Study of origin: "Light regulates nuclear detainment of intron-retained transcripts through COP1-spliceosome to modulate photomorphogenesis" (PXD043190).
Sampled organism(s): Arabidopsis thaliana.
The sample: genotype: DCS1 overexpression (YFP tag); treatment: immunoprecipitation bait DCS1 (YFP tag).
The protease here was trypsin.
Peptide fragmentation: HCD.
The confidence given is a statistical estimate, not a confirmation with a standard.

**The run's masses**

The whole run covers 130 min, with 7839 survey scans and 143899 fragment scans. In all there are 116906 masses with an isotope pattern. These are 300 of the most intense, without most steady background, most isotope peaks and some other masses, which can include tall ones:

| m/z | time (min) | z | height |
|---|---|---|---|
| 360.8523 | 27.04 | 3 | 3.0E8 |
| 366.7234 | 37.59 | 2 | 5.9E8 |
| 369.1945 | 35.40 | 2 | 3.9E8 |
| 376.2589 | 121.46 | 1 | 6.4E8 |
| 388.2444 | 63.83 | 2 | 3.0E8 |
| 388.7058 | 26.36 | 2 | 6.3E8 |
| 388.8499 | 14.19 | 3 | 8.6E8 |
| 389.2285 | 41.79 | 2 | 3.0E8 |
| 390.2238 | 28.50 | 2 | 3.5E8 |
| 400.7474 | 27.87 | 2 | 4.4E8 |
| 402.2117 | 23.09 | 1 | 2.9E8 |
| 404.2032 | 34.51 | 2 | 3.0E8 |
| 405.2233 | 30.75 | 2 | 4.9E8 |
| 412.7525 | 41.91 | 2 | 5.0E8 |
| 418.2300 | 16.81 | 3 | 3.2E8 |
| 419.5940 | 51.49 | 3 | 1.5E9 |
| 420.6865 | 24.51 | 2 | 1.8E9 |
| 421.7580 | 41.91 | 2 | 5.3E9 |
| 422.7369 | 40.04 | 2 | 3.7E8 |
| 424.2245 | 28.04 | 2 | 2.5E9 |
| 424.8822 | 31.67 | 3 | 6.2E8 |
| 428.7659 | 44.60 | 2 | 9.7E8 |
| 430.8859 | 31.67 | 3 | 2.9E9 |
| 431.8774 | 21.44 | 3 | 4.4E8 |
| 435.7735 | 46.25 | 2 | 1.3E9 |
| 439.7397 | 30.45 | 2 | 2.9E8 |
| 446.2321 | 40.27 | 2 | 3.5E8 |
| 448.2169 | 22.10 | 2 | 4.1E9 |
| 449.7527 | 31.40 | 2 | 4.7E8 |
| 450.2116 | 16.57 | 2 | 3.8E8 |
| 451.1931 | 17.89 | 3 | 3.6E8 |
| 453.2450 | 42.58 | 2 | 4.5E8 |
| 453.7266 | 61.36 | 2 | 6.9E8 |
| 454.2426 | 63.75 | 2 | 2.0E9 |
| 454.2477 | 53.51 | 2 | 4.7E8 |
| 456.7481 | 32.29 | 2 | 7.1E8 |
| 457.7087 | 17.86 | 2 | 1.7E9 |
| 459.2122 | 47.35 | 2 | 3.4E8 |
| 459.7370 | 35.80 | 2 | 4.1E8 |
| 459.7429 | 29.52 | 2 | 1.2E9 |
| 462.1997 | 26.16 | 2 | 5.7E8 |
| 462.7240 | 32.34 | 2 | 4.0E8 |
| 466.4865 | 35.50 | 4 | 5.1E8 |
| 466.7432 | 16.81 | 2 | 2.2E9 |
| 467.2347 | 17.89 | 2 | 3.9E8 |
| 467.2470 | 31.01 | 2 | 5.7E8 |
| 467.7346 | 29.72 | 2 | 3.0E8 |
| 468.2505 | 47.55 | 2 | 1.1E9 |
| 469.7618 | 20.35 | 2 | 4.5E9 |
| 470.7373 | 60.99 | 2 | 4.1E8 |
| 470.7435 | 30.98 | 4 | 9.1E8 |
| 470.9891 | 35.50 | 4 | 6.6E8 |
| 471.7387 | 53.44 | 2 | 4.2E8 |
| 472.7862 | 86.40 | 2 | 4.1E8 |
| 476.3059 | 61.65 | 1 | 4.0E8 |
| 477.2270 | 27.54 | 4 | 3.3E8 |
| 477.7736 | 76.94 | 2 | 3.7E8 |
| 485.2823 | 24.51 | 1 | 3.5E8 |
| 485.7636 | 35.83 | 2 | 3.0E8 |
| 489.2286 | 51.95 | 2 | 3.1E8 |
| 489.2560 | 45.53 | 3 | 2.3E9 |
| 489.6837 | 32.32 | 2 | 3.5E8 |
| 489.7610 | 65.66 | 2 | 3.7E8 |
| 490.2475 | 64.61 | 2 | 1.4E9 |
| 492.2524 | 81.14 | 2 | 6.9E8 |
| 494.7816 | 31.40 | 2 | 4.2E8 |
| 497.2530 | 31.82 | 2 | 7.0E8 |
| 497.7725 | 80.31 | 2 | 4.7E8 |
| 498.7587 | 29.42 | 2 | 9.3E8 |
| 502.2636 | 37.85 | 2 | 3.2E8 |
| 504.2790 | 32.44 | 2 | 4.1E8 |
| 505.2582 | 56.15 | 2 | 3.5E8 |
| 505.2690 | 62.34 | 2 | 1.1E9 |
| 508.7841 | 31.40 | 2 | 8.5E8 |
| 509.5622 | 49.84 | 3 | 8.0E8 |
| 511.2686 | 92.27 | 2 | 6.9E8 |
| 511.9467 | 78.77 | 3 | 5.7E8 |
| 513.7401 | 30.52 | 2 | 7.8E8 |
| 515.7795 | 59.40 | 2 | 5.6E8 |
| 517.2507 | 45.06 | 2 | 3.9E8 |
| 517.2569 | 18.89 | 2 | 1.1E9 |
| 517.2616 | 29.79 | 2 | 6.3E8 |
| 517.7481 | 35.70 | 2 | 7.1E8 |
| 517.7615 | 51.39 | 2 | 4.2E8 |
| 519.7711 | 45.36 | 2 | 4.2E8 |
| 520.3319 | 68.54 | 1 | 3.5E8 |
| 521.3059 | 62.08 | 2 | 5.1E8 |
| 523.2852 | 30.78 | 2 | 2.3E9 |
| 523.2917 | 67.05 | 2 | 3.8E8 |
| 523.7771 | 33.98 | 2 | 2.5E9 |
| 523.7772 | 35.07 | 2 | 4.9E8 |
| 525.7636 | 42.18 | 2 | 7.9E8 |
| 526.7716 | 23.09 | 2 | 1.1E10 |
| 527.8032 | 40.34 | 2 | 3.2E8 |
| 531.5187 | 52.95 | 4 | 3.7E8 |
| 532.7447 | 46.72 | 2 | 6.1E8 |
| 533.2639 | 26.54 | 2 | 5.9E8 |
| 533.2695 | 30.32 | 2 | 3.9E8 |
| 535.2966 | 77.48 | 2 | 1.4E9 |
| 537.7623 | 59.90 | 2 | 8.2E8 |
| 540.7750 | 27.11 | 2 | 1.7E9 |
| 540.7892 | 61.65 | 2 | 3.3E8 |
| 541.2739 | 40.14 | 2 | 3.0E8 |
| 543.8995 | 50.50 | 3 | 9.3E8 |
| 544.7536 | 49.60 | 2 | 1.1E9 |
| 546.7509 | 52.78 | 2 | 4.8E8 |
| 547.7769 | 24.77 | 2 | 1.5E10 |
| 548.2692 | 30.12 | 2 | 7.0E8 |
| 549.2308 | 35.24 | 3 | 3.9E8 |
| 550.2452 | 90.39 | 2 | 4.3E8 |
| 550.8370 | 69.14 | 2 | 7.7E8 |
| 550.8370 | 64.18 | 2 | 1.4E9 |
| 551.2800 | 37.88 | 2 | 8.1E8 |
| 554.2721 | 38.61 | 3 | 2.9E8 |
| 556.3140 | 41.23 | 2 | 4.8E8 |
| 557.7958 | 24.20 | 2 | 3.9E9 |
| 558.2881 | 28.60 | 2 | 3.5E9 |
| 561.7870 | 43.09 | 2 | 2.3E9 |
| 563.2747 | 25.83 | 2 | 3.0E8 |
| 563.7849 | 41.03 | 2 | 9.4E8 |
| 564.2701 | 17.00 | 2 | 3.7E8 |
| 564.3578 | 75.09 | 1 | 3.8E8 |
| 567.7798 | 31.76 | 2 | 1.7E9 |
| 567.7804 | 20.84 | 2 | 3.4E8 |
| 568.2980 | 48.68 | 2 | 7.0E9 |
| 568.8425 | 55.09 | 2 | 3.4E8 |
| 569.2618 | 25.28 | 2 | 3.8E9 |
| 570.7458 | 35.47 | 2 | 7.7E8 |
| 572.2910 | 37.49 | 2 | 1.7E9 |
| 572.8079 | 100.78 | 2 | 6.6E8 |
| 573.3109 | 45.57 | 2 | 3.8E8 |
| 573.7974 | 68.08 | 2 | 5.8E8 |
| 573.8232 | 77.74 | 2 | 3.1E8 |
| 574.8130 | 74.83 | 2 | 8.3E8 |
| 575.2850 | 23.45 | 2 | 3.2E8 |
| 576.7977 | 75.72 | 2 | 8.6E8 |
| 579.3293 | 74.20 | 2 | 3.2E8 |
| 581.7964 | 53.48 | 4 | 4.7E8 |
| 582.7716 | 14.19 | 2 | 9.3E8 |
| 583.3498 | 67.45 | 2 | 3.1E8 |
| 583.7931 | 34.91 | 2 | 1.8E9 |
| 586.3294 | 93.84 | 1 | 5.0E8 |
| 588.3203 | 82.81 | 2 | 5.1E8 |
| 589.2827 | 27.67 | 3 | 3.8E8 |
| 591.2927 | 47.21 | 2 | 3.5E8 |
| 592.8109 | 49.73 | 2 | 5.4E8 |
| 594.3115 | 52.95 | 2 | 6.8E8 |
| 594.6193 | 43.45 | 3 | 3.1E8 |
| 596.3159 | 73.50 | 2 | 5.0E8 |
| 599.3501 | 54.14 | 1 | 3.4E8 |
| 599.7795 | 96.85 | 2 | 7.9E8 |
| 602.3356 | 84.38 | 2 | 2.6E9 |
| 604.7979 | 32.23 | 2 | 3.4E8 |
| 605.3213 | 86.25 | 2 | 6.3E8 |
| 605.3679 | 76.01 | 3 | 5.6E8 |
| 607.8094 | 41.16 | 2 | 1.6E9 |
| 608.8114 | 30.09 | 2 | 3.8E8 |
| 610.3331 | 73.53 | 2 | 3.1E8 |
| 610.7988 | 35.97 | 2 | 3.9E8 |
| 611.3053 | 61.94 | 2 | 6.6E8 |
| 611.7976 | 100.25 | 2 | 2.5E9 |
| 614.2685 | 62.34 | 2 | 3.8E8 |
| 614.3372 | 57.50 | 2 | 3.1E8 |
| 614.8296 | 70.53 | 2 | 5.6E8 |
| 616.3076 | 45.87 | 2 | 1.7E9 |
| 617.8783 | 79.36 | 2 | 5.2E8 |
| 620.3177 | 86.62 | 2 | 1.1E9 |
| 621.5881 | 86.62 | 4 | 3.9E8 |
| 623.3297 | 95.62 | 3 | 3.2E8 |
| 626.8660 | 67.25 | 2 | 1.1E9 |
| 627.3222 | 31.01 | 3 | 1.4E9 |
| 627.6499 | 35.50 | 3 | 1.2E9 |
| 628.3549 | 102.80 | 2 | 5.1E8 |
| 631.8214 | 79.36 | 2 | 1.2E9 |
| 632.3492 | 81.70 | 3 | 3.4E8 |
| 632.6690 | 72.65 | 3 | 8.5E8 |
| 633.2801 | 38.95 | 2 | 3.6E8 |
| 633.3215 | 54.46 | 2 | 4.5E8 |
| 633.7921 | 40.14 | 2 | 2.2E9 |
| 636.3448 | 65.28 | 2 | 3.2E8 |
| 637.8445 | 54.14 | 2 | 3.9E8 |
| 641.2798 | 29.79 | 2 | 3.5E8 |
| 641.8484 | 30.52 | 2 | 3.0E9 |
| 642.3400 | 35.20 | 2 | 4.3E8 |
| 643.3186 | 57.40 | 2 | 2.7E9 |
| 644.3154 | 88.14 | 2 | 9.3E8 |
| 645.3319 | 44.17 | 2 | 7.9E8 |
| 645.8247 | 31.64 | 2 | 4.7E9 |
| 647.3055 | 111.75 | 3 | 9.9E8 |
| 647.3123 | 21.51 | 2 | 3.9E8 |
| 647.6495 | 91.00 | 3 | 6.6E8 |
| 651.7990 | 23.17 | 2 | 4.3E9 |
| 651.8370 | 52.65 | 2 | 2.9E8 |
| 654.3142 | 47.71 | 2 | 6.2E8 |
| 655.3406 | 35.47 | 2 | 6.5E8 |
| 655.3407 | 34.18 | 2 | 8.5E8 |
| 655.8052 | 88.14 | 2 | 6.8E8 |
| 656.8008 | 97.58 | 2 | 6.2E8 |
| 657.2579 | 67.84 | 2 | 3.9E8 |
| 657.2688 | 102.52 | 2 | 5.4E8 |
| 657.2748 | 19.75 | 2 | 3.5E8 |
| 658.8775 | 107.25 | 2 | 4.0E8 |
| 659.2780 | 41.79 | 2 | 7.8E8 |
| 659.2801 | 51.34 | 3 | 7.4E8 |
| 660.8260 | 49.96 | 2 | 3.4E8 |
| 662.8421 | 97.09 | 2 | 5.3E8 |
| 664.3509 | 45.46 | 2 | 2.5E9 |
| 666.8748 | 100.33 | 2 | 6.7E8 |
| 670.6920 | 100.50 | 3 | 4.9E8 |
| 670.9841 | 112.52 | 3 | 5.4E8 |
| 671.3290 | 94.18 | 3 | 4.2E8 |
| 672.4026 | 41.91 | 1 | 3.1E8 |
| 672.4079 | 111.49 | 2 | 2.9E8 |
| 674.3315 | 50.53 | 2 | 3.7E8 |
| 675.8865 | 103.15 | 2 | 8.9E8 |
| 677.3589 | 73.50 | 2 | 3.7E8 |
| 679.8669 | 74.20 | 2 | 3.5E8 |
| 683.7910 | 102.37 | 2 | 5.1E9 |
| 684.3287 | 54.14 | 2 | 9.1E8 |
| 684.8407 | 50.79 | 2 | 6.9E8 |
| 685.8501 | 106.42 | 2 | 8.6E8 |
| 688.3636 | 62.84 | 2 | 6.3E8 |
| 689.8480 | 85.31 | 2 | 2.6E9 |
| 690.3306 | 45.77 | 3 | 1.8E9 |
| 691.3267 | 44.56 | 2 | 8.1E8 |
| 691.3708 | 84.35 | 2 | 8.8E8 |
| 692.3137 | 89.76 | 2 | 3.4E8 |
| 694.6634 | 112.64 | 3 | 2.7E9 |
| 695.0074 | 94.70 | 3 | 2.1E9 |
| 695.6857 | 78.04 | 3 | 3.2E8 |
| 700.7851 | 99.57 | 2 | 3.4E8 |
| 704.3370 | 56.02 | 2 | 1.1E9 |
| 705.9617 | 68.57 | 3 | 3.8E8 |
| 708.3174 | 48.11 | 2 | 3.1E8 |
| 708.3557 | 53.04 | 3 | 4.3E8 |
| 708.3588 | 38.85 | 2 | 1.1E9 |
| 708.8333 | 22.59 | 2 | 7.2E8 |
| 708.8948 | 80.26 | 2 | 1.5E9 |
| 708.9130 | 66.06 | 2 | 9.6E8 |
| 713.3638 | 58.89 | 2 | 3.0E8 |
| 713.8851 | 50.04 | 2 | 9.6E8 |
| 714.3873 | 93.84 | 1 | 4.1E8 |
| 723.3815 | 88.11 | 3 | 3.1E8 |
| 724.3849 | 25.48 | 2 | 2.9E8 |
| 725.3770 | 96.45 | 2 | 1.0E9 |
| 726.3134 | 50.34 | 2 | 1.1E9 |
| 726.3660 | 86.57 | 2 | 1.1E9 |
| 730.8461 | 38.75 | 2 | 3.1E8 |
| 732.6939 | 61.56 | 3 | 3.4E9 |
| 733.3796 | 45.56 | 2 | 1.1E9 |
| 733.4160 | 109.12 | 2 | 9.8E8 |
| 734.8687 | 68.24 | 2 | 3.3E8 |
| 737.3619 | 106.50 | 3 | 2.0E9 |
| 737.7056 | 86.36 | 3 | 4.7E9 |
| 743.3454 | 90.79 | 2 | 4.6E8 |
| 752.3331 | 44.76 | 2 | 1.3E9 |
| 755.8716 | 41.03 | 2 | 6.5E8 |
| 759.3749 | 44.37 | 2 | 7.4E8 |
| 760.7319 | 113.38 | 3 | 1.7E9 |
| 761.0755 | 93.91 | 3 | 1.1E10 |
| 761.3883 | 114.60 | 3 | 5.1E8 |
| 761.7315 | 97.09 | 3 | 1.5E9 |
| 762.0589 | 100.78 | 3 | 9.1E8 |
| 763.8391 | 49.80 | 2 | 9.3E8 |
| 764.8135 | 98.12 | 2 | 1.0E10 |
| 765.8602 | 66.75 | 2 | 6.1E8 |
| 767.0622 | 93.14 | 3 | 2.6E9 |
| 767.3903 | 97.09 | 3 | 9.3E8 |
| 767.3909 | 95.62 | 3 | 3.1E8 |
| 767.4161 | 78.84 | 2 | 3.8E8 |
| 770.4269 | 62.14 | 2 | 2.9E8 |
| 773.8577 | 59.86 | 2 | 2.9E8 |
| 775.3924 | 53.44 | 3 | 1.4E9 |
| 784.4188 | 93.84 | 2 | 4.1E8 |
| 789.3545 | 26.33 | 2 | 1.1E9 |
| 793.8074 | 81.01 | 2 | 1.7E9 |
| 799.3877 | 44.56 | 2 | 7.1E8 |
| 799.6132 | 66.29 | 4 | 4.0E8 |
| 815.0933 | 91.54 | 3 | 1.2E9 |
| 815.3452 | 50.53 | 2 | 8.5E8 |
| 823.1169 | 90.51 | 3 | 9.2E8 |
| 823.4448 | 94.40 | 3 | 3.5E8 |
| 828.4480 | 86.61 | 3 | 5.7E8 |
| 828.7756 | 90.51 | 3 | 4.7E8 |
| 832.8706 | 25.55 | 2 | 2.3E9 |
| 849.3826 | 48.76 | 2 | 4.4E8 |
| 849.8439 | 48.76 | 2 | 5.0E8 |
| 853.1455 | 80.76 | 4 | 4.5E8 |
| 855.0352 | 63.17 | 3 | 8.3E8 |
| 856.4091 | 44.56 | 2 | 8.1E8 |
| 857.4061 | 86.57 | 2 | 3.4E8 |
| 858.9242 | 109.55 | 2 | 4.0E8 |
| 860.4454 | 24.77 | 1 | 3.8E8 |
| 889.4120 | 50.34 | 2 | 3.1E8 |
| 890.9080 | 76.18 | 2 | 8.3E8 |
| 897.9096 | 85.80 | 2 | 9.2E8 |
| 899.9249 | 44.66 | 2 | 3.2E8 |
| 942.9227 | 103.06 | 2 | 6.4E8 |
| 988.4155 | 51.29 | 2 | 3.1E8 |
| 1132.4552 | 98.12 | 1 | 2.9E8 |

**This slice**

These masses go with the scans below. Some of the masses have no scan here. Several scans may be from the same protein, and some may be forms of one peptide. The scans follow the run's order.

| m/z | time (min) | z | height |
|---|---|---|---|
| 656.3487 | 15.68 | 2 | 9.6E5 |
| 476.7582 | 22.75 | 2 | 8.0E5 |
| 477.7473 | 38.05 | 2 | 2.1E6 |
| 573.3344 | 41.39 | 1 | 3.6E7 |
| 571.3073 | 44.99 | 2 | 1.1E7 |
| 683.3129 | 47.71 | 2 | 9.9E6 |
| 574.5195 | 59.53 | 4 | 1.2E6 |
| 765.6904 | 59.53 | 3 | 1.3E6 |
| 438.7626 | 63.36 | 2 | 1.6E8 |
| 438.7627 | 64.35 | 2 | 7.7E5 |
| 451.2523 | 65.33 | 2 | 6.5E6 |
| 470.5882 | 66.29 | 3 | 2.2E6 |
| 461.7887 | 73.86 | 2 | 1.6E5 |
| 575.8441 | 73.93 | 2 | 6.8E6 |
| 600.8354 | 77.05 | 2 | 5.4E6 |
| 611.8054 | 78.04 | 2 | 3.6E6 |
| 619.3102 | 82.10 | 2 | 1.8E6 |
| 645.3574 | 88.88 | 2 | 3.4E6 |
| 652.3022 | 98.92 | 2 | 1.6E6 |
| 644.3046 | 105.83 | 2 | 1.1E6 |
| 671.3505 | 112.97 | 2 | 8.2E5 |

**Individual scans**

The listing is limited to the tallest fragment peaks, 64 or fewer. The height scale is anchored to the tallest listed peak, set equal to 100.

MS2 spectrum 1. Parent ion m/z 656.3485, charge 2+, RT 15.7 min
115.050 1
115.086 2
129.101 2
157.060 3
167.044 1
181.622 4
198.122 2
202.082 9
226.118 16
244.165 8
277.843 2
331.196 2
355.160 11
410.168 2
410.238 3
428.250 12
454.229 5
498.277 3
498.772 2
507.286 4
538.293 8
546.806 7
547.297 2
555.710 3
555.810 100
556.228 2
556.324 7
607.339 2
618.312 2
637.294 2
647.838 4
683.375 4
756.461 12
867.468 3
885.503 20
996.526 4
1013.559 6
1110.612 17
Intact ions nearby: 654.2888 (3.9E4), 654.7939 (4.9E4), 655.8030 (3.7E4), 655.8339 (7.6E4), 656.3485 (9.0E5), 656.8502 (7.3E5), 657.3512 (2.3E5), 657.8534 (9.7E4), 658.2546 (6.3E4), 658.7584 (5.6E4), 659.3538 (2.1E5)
Ion assignments:
129.10 → y1-H2O
198.12 → internal PQ-CO
202.08 → b2
226.12 → internal PQ
244.17 → y2
331.20 → y3
355.16 → internal PQE
410.17 → b4-NH3
410.24 → y4-H2O
428.25 → y4
454.23 → internal PQEV
498.28 → y9-H2O(2+)
498.77 → y9-NH3(2+)
507.29 → y9(2+)
546.81 → y10-H2O(2+)
547.30 → y10-NH3(2+)
555.81 → y10(2+)
556.23 → b5
637.29 → b6-H2O
647.84 → p-NH3(2+)
683.38 → internal PQEVTK
756.46 → y7
885.50 → y8
996.53 → y9-NH3
1013.56 → y9
1110.61 → y10
Interpretation: SNPQEVTKPSPK
Est. probability: 0.99
Protein: SH3 domain-containing protein 1 (SH3P1, Q9C865)

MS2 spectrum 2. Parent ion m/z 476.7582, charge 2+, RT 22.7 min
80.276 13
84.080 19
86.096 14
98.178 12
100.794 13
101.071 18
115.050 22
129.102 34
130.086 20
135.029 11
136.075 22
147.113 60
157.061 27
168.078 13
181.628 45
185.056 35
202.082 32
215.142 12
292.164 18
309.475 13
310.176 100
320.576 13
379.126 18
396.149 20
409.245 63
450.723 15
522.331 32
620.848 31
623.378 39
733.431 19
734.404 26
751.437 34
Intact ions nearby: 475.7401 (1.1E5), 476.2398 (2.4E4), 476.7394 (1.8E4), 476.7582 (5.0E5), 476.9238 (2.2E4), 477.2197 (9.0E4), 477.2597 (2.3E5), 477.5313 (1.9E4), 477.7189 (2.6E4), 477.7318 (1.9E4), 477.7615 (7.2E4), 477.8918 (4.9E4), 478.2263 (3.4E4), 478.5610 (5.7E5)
Ion assignments:
84.08 → imm. K-NH3
86.10 → imm. L/I
101.07 → imm. Q
129.10 → y1-H2O
130.09 → y1-NH3
136.08 → imm. Y
147.11 → y1
185.06 → b2-NH3
202.08 → b2
292.16 → y2-H2O
310.18 → y2
409.25 → y3
522.33 → y4
623.38 → y5
733.43 → y6-H2O
734.40 → y6-NH3
751.44 → y6
Interpretation: SNQTIVYK
Est. probability: 0.99
Protein: Ferredoxin-dependent glutamate synthase 1, chloroplastic/mitochondrial (GLU1, Q9ZNZ7) (or a close relative)

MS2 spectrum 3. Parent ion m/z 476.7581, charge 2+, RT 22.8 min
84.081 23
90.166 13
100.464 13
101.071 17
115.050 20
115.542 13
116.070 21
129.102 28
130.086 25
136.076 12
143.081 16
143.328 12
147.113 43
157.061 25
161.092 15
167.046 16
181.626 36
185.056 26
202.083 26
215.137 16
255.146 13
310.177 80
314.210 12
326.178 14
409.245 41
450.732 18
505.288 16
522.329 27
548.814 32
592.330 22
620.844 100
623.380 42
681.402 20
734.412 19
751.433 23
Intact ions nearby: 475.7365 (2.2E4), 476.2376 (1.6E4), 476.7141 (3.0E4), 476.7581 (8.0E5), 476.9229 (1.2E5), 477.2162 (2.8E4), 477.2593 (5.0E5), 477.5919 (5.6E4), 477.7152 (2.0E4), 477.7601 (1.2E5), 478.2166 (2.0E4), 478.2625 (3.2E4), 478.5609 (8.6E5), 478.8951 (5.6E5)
The same precursor as scan 2 and at about the same time. The peaks in common include that scan's b2, y1, y2, y3, y4, y5 and y6.
Ion assignments:
84.08 → imm. K-NH3
101.07 → imm. Q
129.10 → y1-H2O
130.09 → y1-NH3
136.08 → imm. Y
147.11 → y1
185.06 → b2-NH3
202.08 → b2
215.14 → internal TI
310.18 → y2
314.21 → internal TIV
409.25 → y3
522.33 → y4
623.38 → y5
734.41 → y6-NH3
751.43 → y6
Interpretation: SNQTIVYK
Est. probability: 0.99
Protein: Ferredoxin-dependent glutamate synthase 1, chloroplastic/mitochondrial (GLU1, Q9ZNZ7) (or a close relative)

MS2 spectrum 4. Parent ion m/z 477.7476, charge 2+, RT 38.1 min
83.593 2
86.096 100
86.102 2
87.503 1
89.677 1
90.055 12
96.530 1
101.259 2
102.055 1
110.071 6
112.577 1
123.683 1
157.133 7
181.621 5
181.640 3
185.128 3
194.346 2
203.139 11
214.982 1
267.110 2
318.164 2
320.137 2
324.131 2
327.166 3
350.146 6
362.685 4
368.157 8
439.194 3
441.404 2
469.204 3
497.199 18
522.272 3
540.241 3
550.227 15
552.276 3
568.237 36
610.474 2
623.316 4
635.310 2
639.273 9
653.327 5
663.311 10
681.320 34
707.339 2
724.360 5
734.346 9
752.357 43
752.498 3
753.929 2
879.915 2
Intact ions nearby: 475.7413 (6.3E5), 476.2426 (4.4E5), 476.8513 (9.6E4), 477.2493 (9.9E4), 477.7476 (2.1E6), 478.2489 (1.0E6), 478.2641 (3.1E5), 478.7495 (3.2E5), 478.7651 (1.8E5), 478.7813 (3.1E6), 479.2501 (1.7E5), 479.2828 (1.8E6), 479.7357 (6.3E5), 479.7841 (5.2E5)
Ion assignments:
86.10 → imm. L/I
90.06 → y1
102.06 → a1
110.07 → imm. H
185.13 → y2-H2O
203.14 → y2
267.11 → internal HE
350.15 → b3-H2O
368.16 → b3
439.19 → internal THEA
469.20 → a4
497.20 → b4
540.24 → a5
550.23 → b5-H2O
568.24 → b5
653.33 → a6
663.31 → b6-H2O
681.32 → b6
724.36 → a7
734.35 → b7-H2O
752.36 → b7
Interpretation: ETHEAIAIA
Est. probability: 0.99
Protein: Ferredoxin-dependent glutamate synthase 1, chloroplastic/mitochondrial (GLU1, Q9ZNZ7)

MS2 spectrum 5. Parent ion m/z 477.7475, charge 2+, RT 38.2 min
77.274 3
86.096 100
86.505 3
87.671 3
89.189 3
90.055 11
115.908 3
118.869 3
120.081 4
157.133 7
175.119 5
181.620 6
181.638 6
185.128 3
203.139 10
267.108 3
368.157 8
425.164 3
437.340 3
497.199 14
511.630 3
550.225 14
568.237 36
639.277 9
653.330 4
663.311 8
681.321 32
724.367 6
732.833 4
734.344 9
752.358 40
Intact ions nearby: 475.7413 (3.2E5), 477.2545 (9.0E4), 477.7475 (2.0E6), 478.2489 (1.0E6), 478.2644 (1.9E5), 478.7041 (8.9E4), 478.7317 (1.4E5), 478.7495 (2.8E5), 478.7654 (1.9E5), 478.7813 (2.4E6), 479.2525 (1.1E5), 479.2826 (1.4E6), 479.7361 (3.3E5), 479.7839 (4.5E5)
The same precursor as scan 4 and at about the same time. Shared peaks include that scan's b3, b4, b5, b6, b7, y1 and y2.
Ion assignments:
86.10 → imm. L/I
90.06 → y1
185.13 → y2-H2O
203.14 → y2
267.11 → internal HE
368.16 → b3
497.20 → b4
550.23 → b5-H2O
568.24 → b5
653.33 → a6
663.31 → b6-H2O
681.32 → b6
724.37 → a7
734.34 → b7-H2O
752.36 → b7
Interpretation: ETHEAIAIA
Est. probability: 0.99
Protein: Ferredoxin-dependent glutamate synthase 1, chloroplastic/mitochondrial (GLU1, Q9ZNZ7)

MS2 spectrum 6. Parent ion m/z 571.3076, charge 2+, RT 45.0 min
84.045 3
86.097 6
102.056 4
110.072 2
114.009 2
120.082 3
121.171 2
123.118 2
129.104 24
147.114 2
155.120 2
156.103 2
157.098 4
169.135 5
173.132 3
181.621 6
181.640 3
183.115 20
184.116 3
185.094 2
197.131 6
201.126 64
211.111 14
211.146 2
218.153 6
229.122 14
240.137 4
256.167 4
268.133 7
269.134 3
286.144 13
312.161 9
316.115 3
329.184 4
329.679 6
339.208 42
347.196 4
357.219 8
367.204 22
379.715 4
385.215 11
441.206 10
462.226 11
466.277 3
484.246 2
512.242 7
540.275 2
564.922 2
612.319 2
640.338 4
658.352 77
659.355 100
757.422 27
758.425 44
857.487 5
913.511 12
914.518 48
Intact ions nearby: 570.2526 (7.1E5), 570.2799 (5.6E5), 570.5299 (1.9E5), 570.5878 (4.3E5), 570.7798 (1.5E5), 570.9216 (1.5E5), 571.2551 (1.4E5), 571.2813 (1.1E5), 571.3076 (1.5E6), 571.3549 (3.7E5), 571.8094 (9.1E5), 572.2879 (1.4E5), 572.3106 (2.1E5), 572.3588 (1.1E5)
Ion assignments:
84.05 → imm. E-H2O
102.06 → a1
129.10 → y1-H2O
147.11 → y1
157.10 → internal VG
169.14 → internal VP-CO
197.13 → internal VP
201.13 → a2
211.11 → b2-H2O
218.15 → y2
229.12 → b2
256.17 → internal VGV
268.13 → b3-H2O
286.14 → b3
312.16 → internal PVD
329.18 → y3-H2O
329.68 → y6(2+)
347.20 → y3
357.22 → a4
367.20 → b4-H2O
385.22 → b4
441.21 → internal PVDE
462.23 → y4
466.28 → b5-H2O
512.24 → internal PVDEA
640.34 → y6-H2O
658.35 → y6
757.42 → y7
913.51 → y9
Interpretation: EVGVVPVDEAK
Est. probability: 0.99
Protein: Ferredoxin-dependent glutamate synthase 1, chloroplastic/mitochondrial (GLU1, Q9ZNZ7)

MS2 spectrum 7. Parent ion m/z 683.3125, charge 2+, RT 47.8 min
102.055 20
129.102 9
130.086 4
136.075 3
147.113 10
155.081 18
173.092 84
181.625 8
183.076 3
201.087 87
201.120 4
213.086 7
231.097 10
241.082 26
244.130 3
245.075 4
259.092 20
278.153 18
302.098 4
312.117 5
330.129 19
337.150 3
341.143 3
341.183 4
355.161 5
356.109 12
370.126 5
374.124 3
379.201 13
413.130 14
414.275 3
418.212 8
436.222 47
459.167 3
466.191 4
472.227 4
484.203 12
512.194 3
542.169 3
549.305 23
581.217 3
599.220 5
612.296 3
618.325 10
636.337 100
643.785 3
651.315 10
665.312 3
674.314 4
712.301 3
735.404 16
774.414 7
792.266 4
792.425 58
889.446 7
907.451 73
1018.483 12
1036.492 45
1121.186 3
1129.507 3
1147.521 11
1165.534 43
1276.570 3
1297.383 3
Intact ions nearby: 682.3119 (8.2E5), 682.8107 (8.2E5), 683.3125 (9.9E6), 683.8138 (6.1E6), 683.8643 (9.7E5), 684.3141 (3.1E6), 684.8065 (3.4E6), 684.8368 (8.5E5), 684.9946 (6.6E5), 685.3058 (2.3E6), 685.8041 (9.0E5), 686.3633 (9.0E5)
Ion assignments:
102.06 → imm. E
129.10 → y1-H2O
130.09 → y1-NH3
147.11 → y1
173.09 → a2
183.08 → b2-H2O
201.09 → b2
231.10 → internal EE-CO
241.08 → internal EE-H2O
244.13 → internal GVS
245.08 → internal ED
259.09 → internal EE
278.15 → y2
302.10 → internal EDG
312.12 → b3-H2O
330.13 → b3
379.20 → y3
418.21 → y4-H2O
436.22 → y4
459.17 → b4
549.31 → y5
618.33 → y6-H2O
636.34 → y6
735.40 → y7
774.41 → y8-H2O
792.43 → y8
889.45 → y9-H2O
907.45 → y9
1018.48 → y10-H2O
1036.49 → y10
1147.52 → y11-H2O
1165.53 → y11
1276.57 → y12-H2O
Interpretation: AEEEDGVSLGTMK
Est. probability: 0.99
Protein: Uncharacterized protein At2g36145 (At2g36145, Q67XT7)

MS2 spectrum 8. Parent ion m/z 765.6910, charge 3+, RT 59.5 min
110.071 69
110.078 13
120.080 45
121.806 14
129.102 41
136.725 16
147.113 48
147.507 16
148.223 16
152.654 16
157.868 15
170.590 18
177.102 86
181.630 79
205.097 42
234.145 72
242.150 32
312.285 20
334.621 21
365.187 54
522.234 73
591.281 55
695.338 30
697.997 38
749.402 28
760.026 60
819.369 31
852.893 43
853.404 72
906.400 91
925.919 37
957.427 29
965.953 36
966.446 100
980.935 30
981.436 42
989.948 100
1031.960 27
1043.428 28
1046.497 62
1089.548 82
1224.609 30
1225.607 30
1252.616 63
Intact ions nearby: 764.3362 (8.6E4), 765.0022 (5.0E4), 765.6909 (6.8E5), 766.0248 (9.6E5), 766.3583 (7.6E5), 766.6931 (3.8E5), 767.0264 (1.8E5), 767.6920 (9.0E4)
Ion assignments:
110.07 → imm. H
120.08 → imm. F
129.10 → y1-H2O
147.11 → y1
177.10 → a2
205.10 → b2
234.15 → y2
242.15 → internal IQ
365.19 → y3
522.23 → y9(2+)
591.28 → y5
695.34 → b12(2+)
749.40 → b6
819.37 → y7
852.89 → b15(2+)
906.40 → y8
957.43 → b17-NH3(2+)
965.95 → b17(2+)
980.94 → y17-NH3(2+)
981.44 → y17-NH3(2+) 13C
1089.55 → b10
1252.62 → b11
Interpretation: GFIQFRPGGEYHSNNPEMSK
Est. probability: 0.99
Protein: Ferredoxin-dependent glutamate synthase 1, chloroplastic/mitochondrial (GLU1, Q9ZNZ7)

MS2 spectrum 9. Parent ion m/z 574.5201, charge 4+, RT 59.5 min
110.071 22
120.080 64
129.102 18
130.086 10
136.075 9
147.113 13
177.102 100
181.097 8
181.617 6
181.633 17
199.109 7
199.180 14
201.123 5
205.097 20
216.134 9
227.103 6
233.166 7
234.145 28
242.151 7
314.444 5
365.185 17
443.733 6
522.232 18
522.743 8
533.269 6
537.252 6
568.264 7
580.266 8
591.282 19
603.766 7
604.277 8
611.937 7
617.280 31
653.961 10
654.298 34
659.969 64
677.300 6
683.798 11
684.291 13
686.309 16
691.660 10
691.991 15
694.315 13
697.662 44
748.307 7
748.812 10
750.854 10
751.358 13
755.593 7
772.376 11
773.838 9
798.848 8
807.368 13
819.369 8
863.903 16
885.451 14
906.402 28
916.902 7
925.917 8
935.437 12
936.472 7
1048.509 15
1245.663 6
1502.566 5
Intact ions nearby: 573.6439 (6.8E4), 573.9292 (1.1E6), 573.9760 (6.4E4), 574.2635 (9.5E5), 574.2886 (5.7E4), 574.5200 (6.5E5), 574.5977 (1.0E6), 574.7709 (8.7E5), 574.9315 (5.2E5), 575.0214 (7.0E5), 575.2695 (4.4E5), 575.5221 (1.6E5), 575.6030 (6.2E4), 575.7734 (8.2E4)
Same neutral mass as scan 8, in a different charge state and at about the same time. The peaks in common include scan 8's b2, y1, y2, y3, y5, y7, y8 and y9(2+).
Ion assignments:
110.07 → imm. H
120.08 → imm. F
129.10 → y1-H2O
130.09 → y1-NH3
136.08 → imm. Y
147.11 → y1
177.10 → a2
199.11 → internal PE-CO
205.10 → b2
216.13 → y2-H2O
227.10 → internal PE
234.15 → y2
242.15 → internal IQ
365.19 → y3
443.73 → b8-NH3(2+)
522.23 → y9(2+)
568.26 → y15(3+)
591.28 → y5
603.77 → y10(2+)
617.28 → y16(3+)
659.97 → y17(3+)
697.66 → y18(3+)
773.84 → y14(2+)
819.37 → y7
906.40 → y8
916.90 → y16-NH3(2+)
Interpretation: GFIQFRPGGEYHSNNPEMSK
Est. probability: 0.99
Protein: Ferredoxin-dependent glutamate synthase 1, chloroplastic/mitochondrial (GLU1, Q9ZNZ7)

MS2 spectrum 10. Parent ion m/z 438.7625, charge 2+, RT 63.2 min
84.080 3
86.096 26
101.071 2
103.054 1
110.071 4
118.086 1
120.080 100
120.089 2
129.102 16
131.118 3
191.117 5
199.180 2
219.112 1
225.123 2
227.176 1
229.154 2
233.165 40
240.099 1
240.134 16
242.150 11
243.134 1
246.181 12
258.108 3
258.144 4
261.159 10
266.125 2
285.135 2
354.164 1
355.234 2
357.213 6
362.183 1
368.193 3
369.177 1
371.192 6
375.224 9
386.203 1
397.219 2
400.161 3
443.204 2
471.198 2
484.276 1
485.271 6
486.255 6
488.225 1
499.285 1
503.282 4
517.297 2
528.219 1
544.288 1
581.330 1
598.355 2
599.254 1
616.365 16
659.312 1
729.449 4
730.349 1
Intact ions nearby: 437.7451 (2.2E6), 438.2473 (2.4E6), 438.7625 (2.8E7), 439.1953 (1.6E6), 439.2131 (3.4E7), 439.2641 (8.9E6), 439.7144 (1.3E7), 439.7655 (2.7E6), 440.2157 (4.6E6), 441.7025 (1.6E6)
Ion assignments:
84.08 → imm. K-NH3
86.10 → imm. L/I
101.07 → imm. Q
118.09 → y1
120.08 → imm. F
199.18 → internal LL-CO
227.18 → internal LL
229.15 → y2-NH3
233.17 → a2
240.10 → internal QE-H2O
240.13 → internal EK-H2O
242.15 → internal LQ
246.18 → y2
258.11 → internal QE
258.14 → internal EK
261.16 → b2
355.23 → internal LLQ
357.21 → y3-H2O
368.19 → internal QEK-H2O
371.19 → internal LQE
375.22 → y3
386.20 → internal QEK
484.28 → internal LLQE
485.27 → b4-NH3
486.26 → y4-NH3
499.29 → internal LQEK
503.28 → y4
598.36 → y5-H2O
616.37 → y5
729.45 → y6
Interpretation: FLLQEKV
Est. probability: 0.90

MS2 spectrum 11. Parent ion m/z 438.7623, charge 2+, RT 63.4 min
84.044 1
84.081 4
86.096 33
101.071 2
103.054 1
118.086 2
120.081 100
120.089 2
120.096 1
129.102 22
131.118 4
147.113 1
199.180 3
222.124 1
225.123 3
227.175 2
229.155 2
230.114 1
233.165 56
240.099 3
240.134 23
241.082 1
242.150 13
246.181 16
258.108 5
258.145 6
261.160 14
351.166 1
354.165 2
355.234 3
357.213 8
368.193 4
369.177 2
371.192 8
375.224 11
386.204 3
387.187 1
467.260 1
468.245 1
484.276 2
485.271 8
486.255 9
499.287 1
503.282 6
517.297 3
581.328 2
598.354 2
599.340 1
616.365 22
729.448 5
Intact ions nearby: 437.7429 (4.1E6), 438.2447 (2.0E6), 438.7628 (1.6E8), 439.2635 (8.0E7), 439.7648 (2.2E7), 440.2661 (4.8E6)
The same precursor as scan 10 and at about the same time. The peaks in common include scan 10's b2, y1, y2, y3, y4, y5 and y6.
Ion assignments:
84.04 → imm. E-H2O
84.08 → imm. K-NH3
86.10 → imm. L/I
101.07 → imm. Q
118.09 → y1
120.08 → imm. F
199.18 → internal LL-CO
227.18 → internal LL
229.16 → y2-NH3
230.11 → internal QE-CO
233.17 → a2
240.10 → internal QE-H2O
240.13 → internal EK-H2O
242.15 → internal LQ
246.18 → y2
258.11 → internal QE
258.15 → internal EK
261.16 → b2
355.23 → internal LLQ
357.21 → y3-H2O
368.19 → internal QEK-H2O
371.19 → internal LQE
375.22 → y3
386.20 → internal QEK
484.28 → internal LLQE
485.27 → b4-NH3
486.26 → y4-NH3
499.29 → internal LQEK
503.28 → y4
598.35 → y5-H2O
599.34 → y5-NH3
616.37 → y5
729.45 → y6
Interpretation: FLLQEKV
Est. probability: 0.90

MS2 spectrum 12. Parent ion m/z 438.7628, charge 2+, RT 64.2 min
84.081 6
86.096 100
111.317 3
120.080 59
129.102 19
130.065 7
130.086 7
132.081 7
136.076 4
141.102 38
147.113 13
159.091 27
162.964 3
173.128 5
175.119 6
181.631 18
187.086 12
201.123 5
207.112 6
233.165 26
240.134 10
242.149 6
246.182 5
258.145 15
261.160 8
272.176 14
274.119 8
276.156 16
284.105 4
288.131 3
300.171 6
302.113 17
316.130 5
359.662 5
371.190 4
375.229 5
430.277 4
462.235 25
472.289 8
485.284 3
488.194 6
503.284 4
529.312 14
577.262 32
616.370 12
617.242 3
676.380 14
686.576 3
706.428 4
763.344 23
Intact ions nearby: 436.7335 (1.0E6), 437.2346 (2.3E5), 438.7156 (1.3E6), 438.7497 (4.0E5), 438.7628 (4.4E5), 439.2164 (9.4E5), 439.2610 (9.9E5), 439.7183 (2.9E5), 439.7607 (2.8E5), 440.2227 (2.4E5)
Ion assignments:
84.08 → imm. K-NH3
86.10 → imm. L/I
120.08 → imm. F
129.10 → y1-H2O
130.09 → y1-NH3
147.11 → y1
233.17 → a2
258.15 → y2-H2O
261.16 → b2
276.16 → y2
300.17 → y5-NH3(2+)
503.28 → y4
616.37 → y5
Interpretation: LFLNLEK
Est. probability: 0.60
Other possibilities: anything else [0.40]

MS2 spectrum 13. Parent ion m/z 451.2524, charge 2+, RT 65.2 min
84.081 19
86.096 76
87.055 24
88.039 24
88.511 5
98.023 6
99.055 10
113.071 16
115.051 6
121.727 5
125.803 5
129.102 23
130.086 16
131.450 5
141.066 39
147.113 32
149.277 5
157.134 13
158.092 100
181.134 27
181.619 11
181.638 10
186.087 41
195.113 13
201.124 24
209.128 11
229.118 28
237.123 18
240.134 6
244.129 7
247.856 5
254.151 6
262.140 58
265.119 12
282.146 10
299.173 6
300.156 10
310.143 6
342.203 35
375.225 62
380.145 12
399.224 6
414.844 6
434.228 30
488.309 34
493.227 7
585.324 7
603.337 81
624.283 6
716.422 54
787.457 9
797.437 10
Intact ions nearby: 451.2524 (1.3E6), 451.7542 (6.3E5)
Ion assignments:
84.08 → imm. K-NH3
86.10 → imm. L/I
87.06 → a1
88.04 → imm. D
129.10 → y1-H2O
130.09 → y1-NH3
147.11 → y1
158.09 → a2
186.09 → b2
201.12 → internal LD-CO
229.12 → internal LD
244.13 → y2-H2O
262.14 → y2
282.15 → b3-NH3
299.17 → b3
300.16 → internal ALD
342.20 → internal LDI
375.23 → y3
488.31 → y4
585.32 → y5-H2O
603.34 → y5
716.42 → y6
787.46 → y7
Interpretation: NALDILDK
Est. probability: 0.99
Protein: SH3 domain-containing protein 1 (SH3P1, Q9C865)

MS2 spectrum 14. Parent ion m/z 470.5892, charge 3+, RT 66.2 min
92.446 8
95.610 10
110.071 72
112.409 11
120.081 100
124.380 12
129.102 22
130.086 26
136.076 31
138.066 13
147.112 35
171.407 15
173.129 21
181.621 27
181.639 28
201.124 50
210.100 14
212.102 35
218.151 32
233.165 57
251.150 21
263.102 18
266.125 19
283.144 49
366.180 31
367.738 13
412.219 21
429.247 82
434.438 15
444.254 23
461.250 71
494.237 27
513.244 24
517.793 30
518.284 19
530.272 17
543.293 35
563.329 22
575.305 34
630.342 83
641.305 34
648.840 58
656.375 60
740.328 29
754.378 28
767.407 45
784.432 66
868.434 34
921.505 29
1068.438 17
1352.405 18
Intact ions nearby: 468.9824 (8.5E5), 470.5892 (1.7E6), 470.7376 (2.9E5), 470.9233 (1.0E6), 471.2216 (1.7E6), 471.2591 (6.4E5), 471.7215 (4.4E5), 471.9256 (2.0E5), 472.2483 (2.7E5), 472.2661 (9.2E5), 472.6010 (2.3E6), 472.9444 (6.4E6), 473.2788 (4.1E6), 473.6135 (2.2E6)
Ion assignments:
110.07 → imm. H
120.08 → imm. F
129.10 → y1-H2O
130.09 → y1-NH3
147.11 → y1
201.12 → y2-NH3
212.10 → internal NP
218.15 → y2
233.17 → a2
251.15 → internal LH
263.10 → internal FD
266.13 → internal HQ
366.18 → internal DLH
412.22 → y4-NH3
429.25 → y4
461.25 → y8(2+)
494.24 → internal DLHQ
513.24 → internal FDLH
517.79 → y9(2+)
543.29 → y5
575.31 → y10(2+)
648.84 → y11(2+)
656.38 → y6
767.41 → y7-NH3
784.43 → y7
Interpretation: IFDLHQINPNAK
Est. probability: 0.99
Protein: Ferredoxin-dependent glutamate synthase 1, chloroplastic/mitochondrial (GLU1, Q9ZNZ7)

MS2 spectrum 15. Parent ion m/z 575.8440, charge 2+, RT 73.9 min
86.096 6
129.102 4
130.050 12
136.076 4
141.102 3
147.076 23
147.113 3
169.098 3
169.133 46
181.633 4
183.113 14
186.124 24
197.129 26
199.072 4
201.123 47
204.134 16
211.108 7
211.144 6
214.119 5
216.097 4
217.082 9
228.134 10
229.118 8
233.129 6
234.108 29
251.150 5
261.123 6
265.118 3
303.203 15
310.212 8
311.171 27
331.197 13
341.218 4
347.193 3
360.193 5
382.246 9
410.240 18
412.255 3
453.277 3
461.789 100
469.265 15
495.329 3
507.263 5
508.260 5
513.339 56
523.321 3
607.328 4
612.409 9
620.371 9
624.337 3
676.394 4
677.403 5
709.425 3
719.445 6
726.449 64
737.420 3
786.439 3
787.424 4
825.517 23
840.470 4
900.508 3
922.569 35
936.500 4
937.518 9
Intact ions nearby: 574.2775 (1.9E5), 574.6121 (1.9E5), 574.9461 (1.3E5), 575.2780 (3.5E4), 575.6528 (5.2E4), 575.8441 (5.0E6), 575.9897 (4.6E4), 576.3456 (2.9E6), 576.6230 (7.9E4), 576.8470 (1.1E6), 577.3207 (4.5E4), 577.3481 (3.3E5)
Ion assignments:
86.10 → imm. L/I
129.10 → y1-H2O
147.11 → y1
169.13 → internal VP-CO
186.12 → y2-H2O
197.13 → internal VP
201.12 → a2
204.13 → y2
211.11 → b2-H2O
211.14 → internal PI
214.12 → internal VN
229.12 → b2
303.20 → y3
310.21 → internal VPI
311.17 → internal PVN
410.24 → internal VPVN
453.28 → y9-NH3(2+)
461.79 → y9(2+)
513.34 → y5
612.41 → y6
709.43 → y7-NH3
726.45 → y7
825.52 → y8
922.57 → y9
Interpretation: EVPVNVPIVGK
Est. probability: 0.99
Protein: Ferredoxin-dependent glutamate synthase 1, chloroplastic/mitochondrial (GLU1, Q9ZNZ7)

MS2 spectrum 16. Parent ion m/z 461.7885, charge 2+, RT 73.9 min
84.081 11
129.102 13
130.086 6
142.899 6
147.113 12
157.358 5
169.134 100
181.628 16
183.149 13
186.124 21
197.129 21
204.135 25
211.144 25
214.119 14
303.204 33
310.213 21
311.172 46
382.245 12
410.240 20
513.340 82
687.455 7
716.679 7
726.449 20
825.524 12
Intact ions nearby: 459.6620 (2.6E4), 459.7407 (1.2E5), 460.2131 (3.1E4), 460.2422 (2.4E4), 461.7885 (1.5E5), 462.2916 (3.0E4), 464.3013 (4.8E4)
Compared with scan 15, this peptide measures about 228.11 Da lighter. The peaks in common include that scan's y1, y2, y3, y5, y7 and y8.
Ion assignments:
84.08 → imm. K-NH3
129.10 → y1-H2O
130.09 → y1-NH3
147.11 → y1
169.13 → a2
183.15 → internal PI-CO
186.12 → y2-H2O
197.13 → b2
204.14 → y2
211.14 → internal PI
214.12 → internal VN
303.20 → y3
310.21 → internal VPI
311.17 → b3
382.25 → a4
410.24 → b4
513.34 → y5
726.45 → y7
825.52 → y8
Interpretation: PVNVPIVGK
Est. probability: 0.99
Protein: Ferredoxin-dependent glutamate synthase 1, chloroplastic/mitochondrial (GLU1, Q9ZNZ7)

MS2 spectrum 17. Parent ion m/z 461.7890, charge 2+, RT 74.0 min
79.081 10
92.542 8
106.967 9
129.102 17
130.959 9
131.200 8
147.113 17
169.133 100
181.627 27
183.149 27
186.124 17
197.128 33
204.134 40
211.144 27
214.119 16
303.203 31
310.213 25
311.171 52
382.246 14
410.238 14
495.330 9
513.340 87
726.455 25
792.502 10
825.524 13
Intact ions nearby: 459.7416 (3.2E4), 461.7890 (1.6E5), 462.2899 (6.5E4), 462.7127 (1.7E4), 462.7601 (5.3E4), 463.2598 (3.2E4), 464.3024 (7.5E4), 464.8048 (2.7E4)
The same precursor as scan 16 and at about the same time. The peaks in common include scan 16's b3, b4, y1, y2, y3, y5, y7 and y8.
Ion assignments:
129.10 → y1-H2O
147.11 → y1
169.13 → a2
183.15 → internal PI-CO
186.12 → y2-H2O
197.13 → b2
204.13 → y2
211.14 → internal PI
214.12 → internal VN
303.20 → y3
310.21 → internal VPI
311.17 → b3
382.25 → a4
410.24 → b4
513.34 → y5
726.46 → y7
825.52 → y8
Interpretation: PVNVPIVGK
Est. probability: 0.99
Protein: Ferredoxin-dependent glutamate synthase 1, chloroplastic/mitochondrial (GLU1, Q9ZNZ7)

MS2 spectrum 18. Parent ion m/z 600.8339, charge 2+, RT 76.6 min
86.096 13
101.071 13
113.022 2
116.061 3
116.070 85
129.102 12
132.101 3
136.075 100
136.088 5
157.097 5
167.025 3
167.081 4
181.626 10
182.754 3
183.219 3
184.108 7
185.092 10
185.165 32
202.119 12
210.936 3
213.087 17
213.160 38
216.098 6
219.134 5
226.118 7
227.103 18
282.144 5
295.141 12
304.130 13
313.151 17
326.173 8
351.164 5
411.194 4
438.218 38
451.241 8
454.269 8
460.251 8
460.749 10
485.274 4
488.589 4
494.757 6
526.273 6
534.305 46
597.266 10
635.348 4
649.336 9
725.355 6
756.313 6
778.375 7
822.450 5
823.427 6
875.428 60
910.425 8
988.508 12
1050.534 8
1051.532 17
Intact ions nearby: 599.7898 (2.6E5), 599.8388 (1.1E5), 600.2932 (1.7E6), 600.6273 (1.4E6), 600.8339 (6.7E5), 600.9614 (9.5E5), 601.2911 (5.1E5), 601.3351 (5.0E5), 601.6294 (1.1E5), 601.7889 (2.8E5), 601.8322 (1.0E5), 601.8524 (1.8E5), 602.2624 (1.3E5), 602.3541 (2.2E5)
Ion assignments:
86.10 → imm. L/I
136.08 → imm. Y
185.09 → internal DP-CO
185.17 → a2
213.09 → internal DP
213.16 → b2
227.10 → internal PE
438.22 → y7(2+)
494.76 → y8(2+)
534.31 → y4
649.34 → y5
778.38 → y6
875.43 → y7
988.51 → y8
Interpretation: IVLPEDPYVR
Est. probability: 0.85
Other possibilities: anything else [0.15]
Protein: Small ribosomal subunit protein mS23 (Q8LC77)

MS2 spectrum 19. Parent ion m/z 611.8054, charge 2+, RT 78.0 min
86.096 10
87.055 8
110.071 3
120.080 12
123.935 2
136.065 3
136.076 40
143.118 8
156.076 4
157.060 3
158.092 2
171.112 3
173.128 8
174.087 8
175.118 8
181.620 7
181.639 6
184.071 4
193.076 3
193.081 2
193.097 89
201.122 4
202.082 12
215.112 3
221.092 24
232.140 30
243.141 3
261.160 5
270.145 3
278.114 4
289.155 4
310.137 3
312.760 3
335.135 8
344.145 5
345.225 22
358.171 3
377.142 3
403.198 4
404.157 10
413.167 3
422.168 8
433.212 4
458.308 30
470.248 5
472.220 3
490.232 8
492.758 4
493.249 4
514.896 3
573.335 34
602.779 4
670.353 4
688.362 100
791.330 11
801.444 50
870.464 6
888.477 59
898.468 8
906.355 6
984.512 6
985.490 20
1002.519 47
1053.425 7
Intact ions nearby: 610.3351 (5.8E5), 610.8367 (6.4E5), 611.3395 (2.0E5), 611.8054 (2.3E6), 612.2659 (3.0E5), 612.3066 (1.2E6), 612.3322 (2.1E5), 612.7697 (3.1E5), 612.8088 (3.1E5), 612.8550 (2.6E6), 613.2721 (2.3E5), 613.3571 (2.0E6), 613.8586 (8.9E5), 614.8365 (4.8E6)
Ion assignments:
86.10 → imm. L/I
87.06 → imm. N
136.08 → imm. Y
143.12 → internal IG-CO
158.09 → y1-NH3
171.11 → internal IG
173.13 → internal SL-CO
174.09 → internal NS-CO
175.12 → y1
184.07 → internal NS-H2O
193.10 → a2
201.12 → internal SL
202.08 → internal NS
215.11 → y2-NH3
221.09 → b2
232.14 → y2
278.11 → internal YN
335.14 → b3
344.15 → internal LDD
345.23 → y3
404.16 → b4-H2O
422.17 → b4
458.31 → y4
492.76 → y9-H2O(2+)
493.25 → y9-NH3(2+)
573.34 → y5
670.35 → y6-H2O
688.36 → y6
801.44 → y7
870.46 → y8-H2O
888.48 → y8
984.51 → y9-H2O
985.49 → y9-NH3
1002.52 → y9
Interpretation: GYNSLDDIIGR
Est. probability: 0.99
Protein: Ferredoxin-dependent glutamate synthase 1, chloroplastic/mitochondrial (GLU1, Q9ZNZ7)

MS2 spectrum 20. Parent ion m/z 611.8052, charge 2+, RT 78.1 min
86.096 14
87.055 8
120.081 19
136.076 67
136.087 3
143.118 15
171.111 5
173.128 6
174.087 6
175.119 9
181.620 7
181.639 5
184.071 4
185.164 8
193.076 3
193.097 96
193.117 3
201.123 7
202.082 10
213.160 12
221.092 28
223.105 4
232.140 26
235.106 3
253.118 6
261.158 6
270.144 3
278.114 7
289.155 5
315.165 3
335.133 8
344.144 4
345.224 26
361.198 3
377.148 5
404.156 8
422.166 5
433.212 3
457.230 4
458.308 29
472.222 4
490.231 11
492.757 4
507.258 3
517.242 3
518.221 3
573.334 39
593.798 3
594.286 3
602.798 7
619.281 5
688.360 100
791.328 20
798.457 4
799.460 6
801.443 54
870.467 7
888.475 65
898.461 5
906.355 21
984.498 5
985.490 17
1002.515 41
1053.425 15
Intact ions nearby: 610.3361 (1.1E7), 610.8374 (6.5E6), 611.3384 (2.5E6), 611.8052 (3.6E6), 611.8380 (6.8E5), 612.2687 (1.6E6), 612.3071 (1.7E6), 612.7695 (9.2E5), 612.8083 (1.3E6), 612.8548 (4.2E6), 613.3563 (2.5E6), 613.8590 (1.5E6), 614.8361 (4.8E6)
Same precursor as scan 19 and at about the same time. The peaks in common include scan 19's y2, y3, y4, y5, y6, y7, y8 and y9.
Ion assignments:
86.10 → imm. L/I
87.06 → imm. N
136.08 → imm. Y
143.12 → internal IG-CO
171.11 → internal IG
173.13 → internal SL-CO
174.09 → internal NS-CO
175.12 → y1
184.07 → internal NS-H2O
193.10 → a2
201.12 → internal SL
202.08 → internal NS
221.09 → b2
232.14 → y2
278.11 → internal YN
315.17 → internal NSL
335.13 → b3
344.14 → internal LDD
345.22 → y3
404.16 → b4-H2O
422.17 → b4
457.23 → internal LDDI
458.31 → y4
492.76 → y9-H2O(2+)
517.24 → b5-H2O
518.22 → b5-NH3
573.33 → y5
602.80 → p-H2O(2+)
688.36 → y6
801.44 → y7
870.47 → y8-H2O
888.48 → y8
984.50 → y9-H2O
985.49 → y9-NH3
1002.52 → y9
Interpretation: GYNSLDDIIGR
Est. probability: 0.99
Protein: Ferredoxin-dependent glutamate synthase 1, chloroplastic/mitochondrial (GLU1, Q9ZNZ7)

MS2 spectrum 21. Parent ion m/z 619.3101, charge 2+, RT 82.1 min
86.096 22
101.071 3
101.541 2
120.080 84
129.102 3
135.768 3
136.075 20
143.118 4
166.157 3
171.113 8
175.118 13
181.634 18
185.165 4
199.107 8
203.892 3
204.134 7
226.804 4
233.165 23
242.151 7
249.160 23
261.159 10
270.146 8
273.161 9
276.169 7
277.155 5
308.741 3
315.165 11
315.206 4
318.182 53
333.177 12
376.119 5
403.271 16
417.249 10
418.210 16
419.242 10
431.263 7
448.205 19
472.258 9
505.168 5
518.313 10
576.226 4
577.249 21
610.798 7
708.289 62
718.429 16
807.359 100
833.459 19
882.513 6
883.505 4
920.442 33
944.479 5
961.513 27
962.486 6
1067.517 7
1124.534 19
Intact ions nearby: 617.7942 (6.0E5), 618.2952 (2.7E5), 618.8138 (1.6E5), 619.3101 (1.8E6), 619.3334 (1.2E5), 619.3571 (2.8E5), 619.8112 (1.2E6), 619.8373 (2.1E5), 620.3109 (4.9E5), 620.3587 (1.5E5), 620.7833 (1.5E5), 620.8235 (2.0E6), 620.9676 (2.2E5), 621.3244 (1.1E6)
Ion assignments:
86.10 → imm. L/I
120.08 → imm. F
129.10 → y1-H2O
143.12 → a2
171.11 → b2
204.13 → y2
233.17 → internal FI-CO
261.16 → internal FI
315.17 → y3-H2O
318.18 → b3
333.18 → y3
376.12 → internal MED
403.27 → a4
417.25 → internal GFIV
431.26 → b4
448.21 → y4
577.25 → y5
610.80 → p-NH3(2+)
708.29 → y6
807.36 → y7
920.44 → y8
1067.52 → y9
1124.53 → y10
Interpretation: LGFIVMEDEGK
Est. probability: 0.99
Protein: Uncharacterized protein At2g36145 (At2g36145, Q67XT7)
Another precursor seems to contribute: YLQDSIVLMR, 2+, precursor 619.33. Ions: y1 175.12, b2 277.16, y3 419.24, y4 518.31, y6 718.43, y7 833.46, y8 961.51

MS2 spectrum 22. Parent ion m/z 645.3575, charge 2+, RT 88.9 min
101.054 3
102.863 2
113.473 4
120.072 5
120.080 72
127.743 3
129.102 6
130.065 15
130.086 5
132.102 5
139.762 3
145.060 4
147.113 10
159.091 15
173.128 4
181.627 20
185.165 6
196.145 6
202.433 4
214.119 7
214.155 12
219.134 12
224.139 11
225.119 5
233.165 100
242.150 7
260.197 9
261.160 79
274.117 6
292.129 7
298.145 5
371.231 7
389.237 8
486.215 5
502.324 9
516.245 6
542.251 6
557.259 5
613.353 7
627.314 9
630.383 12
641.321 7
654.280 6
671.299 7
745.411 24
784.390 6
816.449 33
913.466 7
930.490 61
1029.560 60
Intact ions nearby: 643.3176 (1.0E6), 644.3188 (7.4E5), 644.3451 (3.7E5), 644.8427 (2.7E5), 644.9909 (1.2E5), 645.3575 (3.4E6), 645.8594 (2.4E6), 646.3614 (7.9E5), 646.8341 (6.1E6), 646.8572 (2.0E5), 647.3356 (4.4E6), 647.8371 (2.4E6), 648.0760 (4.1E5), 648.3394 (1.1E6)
Ion assignments:
120.08 → imm. F
129.10 → y1-H2O
130.09 → y1-NH3
147.11 → y1
214.12 → internal VN
214.16 → internal QL-CO
233.17 → a2
242.15 → internal QL
260.20 → y2
261.16 → b2
371.23 → y3-H2O
389.24 → y3
502.32 → y4
613.35 → y5-NH3
630.38 → y5
745.41 → y6
816.45 → y7
913.47 → y8-NH3
930.49 → y8
1029.56 → y9
Interpretation: FLVNADQLEIK
Est. probability: 0.99
Protein: Ferredoxin-dependent glutamate synthase 1, chloroplastic/mitochondrial (GLU1, Q9ZNZ7) (or a close relative)

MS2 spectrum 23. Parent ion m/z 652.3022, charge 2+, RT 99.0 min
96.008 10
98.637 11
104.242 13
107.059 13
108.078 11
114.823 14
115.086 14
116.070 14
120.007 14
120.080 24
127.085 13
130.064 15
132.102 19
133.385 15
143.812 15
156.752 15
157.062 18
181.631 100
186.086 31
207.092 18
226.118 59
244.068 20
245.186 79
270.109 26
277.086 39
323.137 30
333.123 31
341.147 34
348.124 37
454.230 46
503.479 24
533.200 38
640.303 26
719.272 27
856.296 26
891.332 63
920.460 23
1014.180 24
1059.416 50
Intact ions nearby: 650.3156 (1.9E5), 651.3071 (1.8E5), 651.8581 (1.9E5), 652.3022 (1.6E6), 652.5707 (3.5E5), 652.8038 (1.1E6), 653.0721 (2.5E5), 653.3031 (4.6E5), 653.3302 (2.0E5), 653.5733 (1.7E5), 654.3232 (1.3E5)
Ion assignments:
132.10 → y1
186.09 → b2
226.12 → internal GPA
245.19 → y2
270.11 → internal DGP
333.12 → b3
341.15 → internal DGPA
348.12 → internal M(ox)EA
533.20 → b5
719.27 → b6
891.33 → b8
1059.42 → b10
Interpretation: GQM(ox)EAWDGPALL
Est. probability: 0.99
Protein: Ferredoxin-dependent glutamate synthase 1, chloroplastic/mitochondrial (GLU1, Q9ZNZ7)

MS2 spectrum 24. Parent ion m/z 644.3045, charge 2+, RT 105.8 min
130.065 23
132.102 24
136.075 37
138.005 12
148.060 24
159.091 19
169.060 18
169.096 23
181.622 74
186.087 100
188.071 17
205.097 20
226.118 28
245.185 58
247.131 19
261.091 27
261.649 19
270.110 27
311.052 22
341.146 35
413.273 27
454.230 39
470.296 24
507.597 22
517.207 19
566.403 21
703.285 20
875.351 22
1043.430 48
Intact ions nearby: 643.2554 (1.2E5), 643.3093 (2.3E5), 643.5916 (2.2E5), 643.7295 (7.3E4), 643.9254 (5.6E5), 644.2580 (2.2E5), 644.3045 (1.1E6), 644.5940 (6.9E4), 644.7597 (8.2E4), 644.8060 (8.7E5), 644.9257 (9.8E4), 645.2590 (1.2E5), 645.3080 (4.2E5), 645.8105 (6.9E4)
Relative to scan 23, this peptide measures about 16.00 Da lighter. The peaks in common include scan 23's b2, y1 and y2. Shifted by that mass: that scan's b5 to 517.21, b6 to 703.29, b10 to 1043.43.
Ion assignments:
132.10 → y1
159.09 → imm. W
169.06 → b2-NH3
169.10 → internal PA
186.09 → b2
226.12 → internal GPA
245.19 → y2
261.09 → internal ME
270.11 → internal DGP
341.15 → internal DGPA
413.27 → y4
470.30 → y5
517.21 → b5
703.29 → b6
1043.43 → b10
Interpretation: GQMEAWDGPALL
Est. probability: 0.99
Protein: Ferredoxin-dependent glutamate synthase 1, chloroplastic/mitochondrial (GLU1, Q9ZNZ7)

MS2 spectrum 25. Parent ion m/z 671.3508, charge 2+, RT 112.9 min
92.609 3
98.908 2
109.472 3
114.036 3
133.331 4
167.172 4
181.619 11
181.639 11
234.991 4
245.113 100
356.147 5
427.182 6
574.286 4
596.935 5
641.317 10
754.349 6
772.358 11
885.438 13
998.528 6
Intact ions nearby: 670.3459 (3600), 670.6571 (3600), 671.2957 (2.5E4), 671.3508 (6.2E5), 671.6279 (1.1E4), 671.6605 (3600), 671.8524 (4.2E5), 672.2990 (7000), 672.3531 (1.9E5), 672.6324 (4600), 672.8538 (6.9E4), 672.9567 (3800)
Ion assignments:
245.11 → y2
356.15 → internal PEE
427.18 → internal PEEA
641.32 → b6
754.35 → b7-H2O
772.36 → b7
885.44 → b8
998.53 → b9
Interpretation: TPEEALMILVPE
Est. probability: 0.90
Protein: Ferredoxin-dependent glutamate synthase 1, chloroplastic/mitochondrial (GLU1, Q9ZNZ7)

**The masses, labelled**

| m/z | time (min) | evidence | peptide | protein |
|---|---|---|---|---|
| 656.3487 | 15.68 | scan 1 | SNPQEVTKPSPK | SH3P1 |
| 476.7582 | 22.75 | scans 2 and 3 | SNQTIVYK | GLU1 (or a close relative) |
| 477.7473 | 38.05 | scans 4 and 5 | ETHEAIAIA | GLU1 |
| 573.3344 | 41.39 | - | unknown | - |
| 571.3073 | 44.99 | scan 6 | EVGVVPVDEAK | GLU1 |
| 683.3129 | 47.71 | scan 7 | AEEEDGVSLGTMK | Uncharacterized protein At2g36145 (Q67XT7) |
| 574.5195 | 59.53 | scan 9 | GFIQFRPGGEYHSNNPEMSK | GLU1 |
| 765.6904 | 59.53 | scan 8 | GFIQFRPGGEYHSNNPEMSK | GLU1 |
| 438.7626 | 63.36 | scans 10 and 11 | FLLQEKV | - |
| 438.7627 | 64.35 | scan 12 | LFLNLEK (uncertain) | - |
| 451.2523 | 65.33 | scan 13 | NALDILDK | SH3P1 |
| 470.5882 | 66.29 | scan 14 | IFDLHQINPNAK | GLU1 |
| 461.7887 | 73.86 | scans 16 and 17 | PVNVPIVGK | GLU1 |
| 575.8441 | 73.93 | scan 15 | EVPVNVPIVGK | GLU1 |
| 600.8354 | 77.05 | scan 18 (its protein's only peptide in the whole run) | IVLPEDPYVR | Small ribosomal subunit protein mS23 (Q8LC77) (rests on one peptide) |
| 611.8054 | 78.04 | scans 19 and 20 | GYNSLDDIIGR | GLU1 |
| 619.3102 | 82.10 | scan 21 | LGFIVMEDEGK | Uncharacterized protein At2g36145 (Q67XT7) |
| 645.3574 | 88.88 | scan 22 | FLVNADQLEIK | GLU1 (or a close relative) |
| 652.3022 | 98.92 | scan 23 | GQM(ox)EAWDGPALL | GLU1 |
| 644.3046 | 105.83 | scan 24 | GQMEAWDGPALL | GLU1 |
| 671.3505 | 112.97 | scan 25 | TPEEALMILVPE | GLU1 |

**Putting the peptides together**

- Scans 1 and 13: 2 peptides of SH3 domain-containing protein 1 (SH3P1, Q9C865). These scans cover residues 242-249 and 309-320 of its 439 residues.
- Scans 2, 3, 4, 5, 6, 8, 9, 14, 15, 16, 17, 19, 20, 22, 23, 24 and 25: 11 peptides of Ferredoxin-dependent glutamate synthase 1, chloroplastic/mitochondrial (GLU1, Q9ZNZ7). These scans cover residues 214-224, 279-286, 396-407, 431-442, 477-487, 895-914, 984-992, 1056-1066, 1119-1130 and 1289-1299 of its 1622 residues. 2 of the peptides could also come from a close relative.
- Scans 7 and 21: 2 peptides of Uncharacterized protein At2g36145 (At2g36145, Q67XT7). These scans cover residues 65-77 and 121-131 of its 189 residues.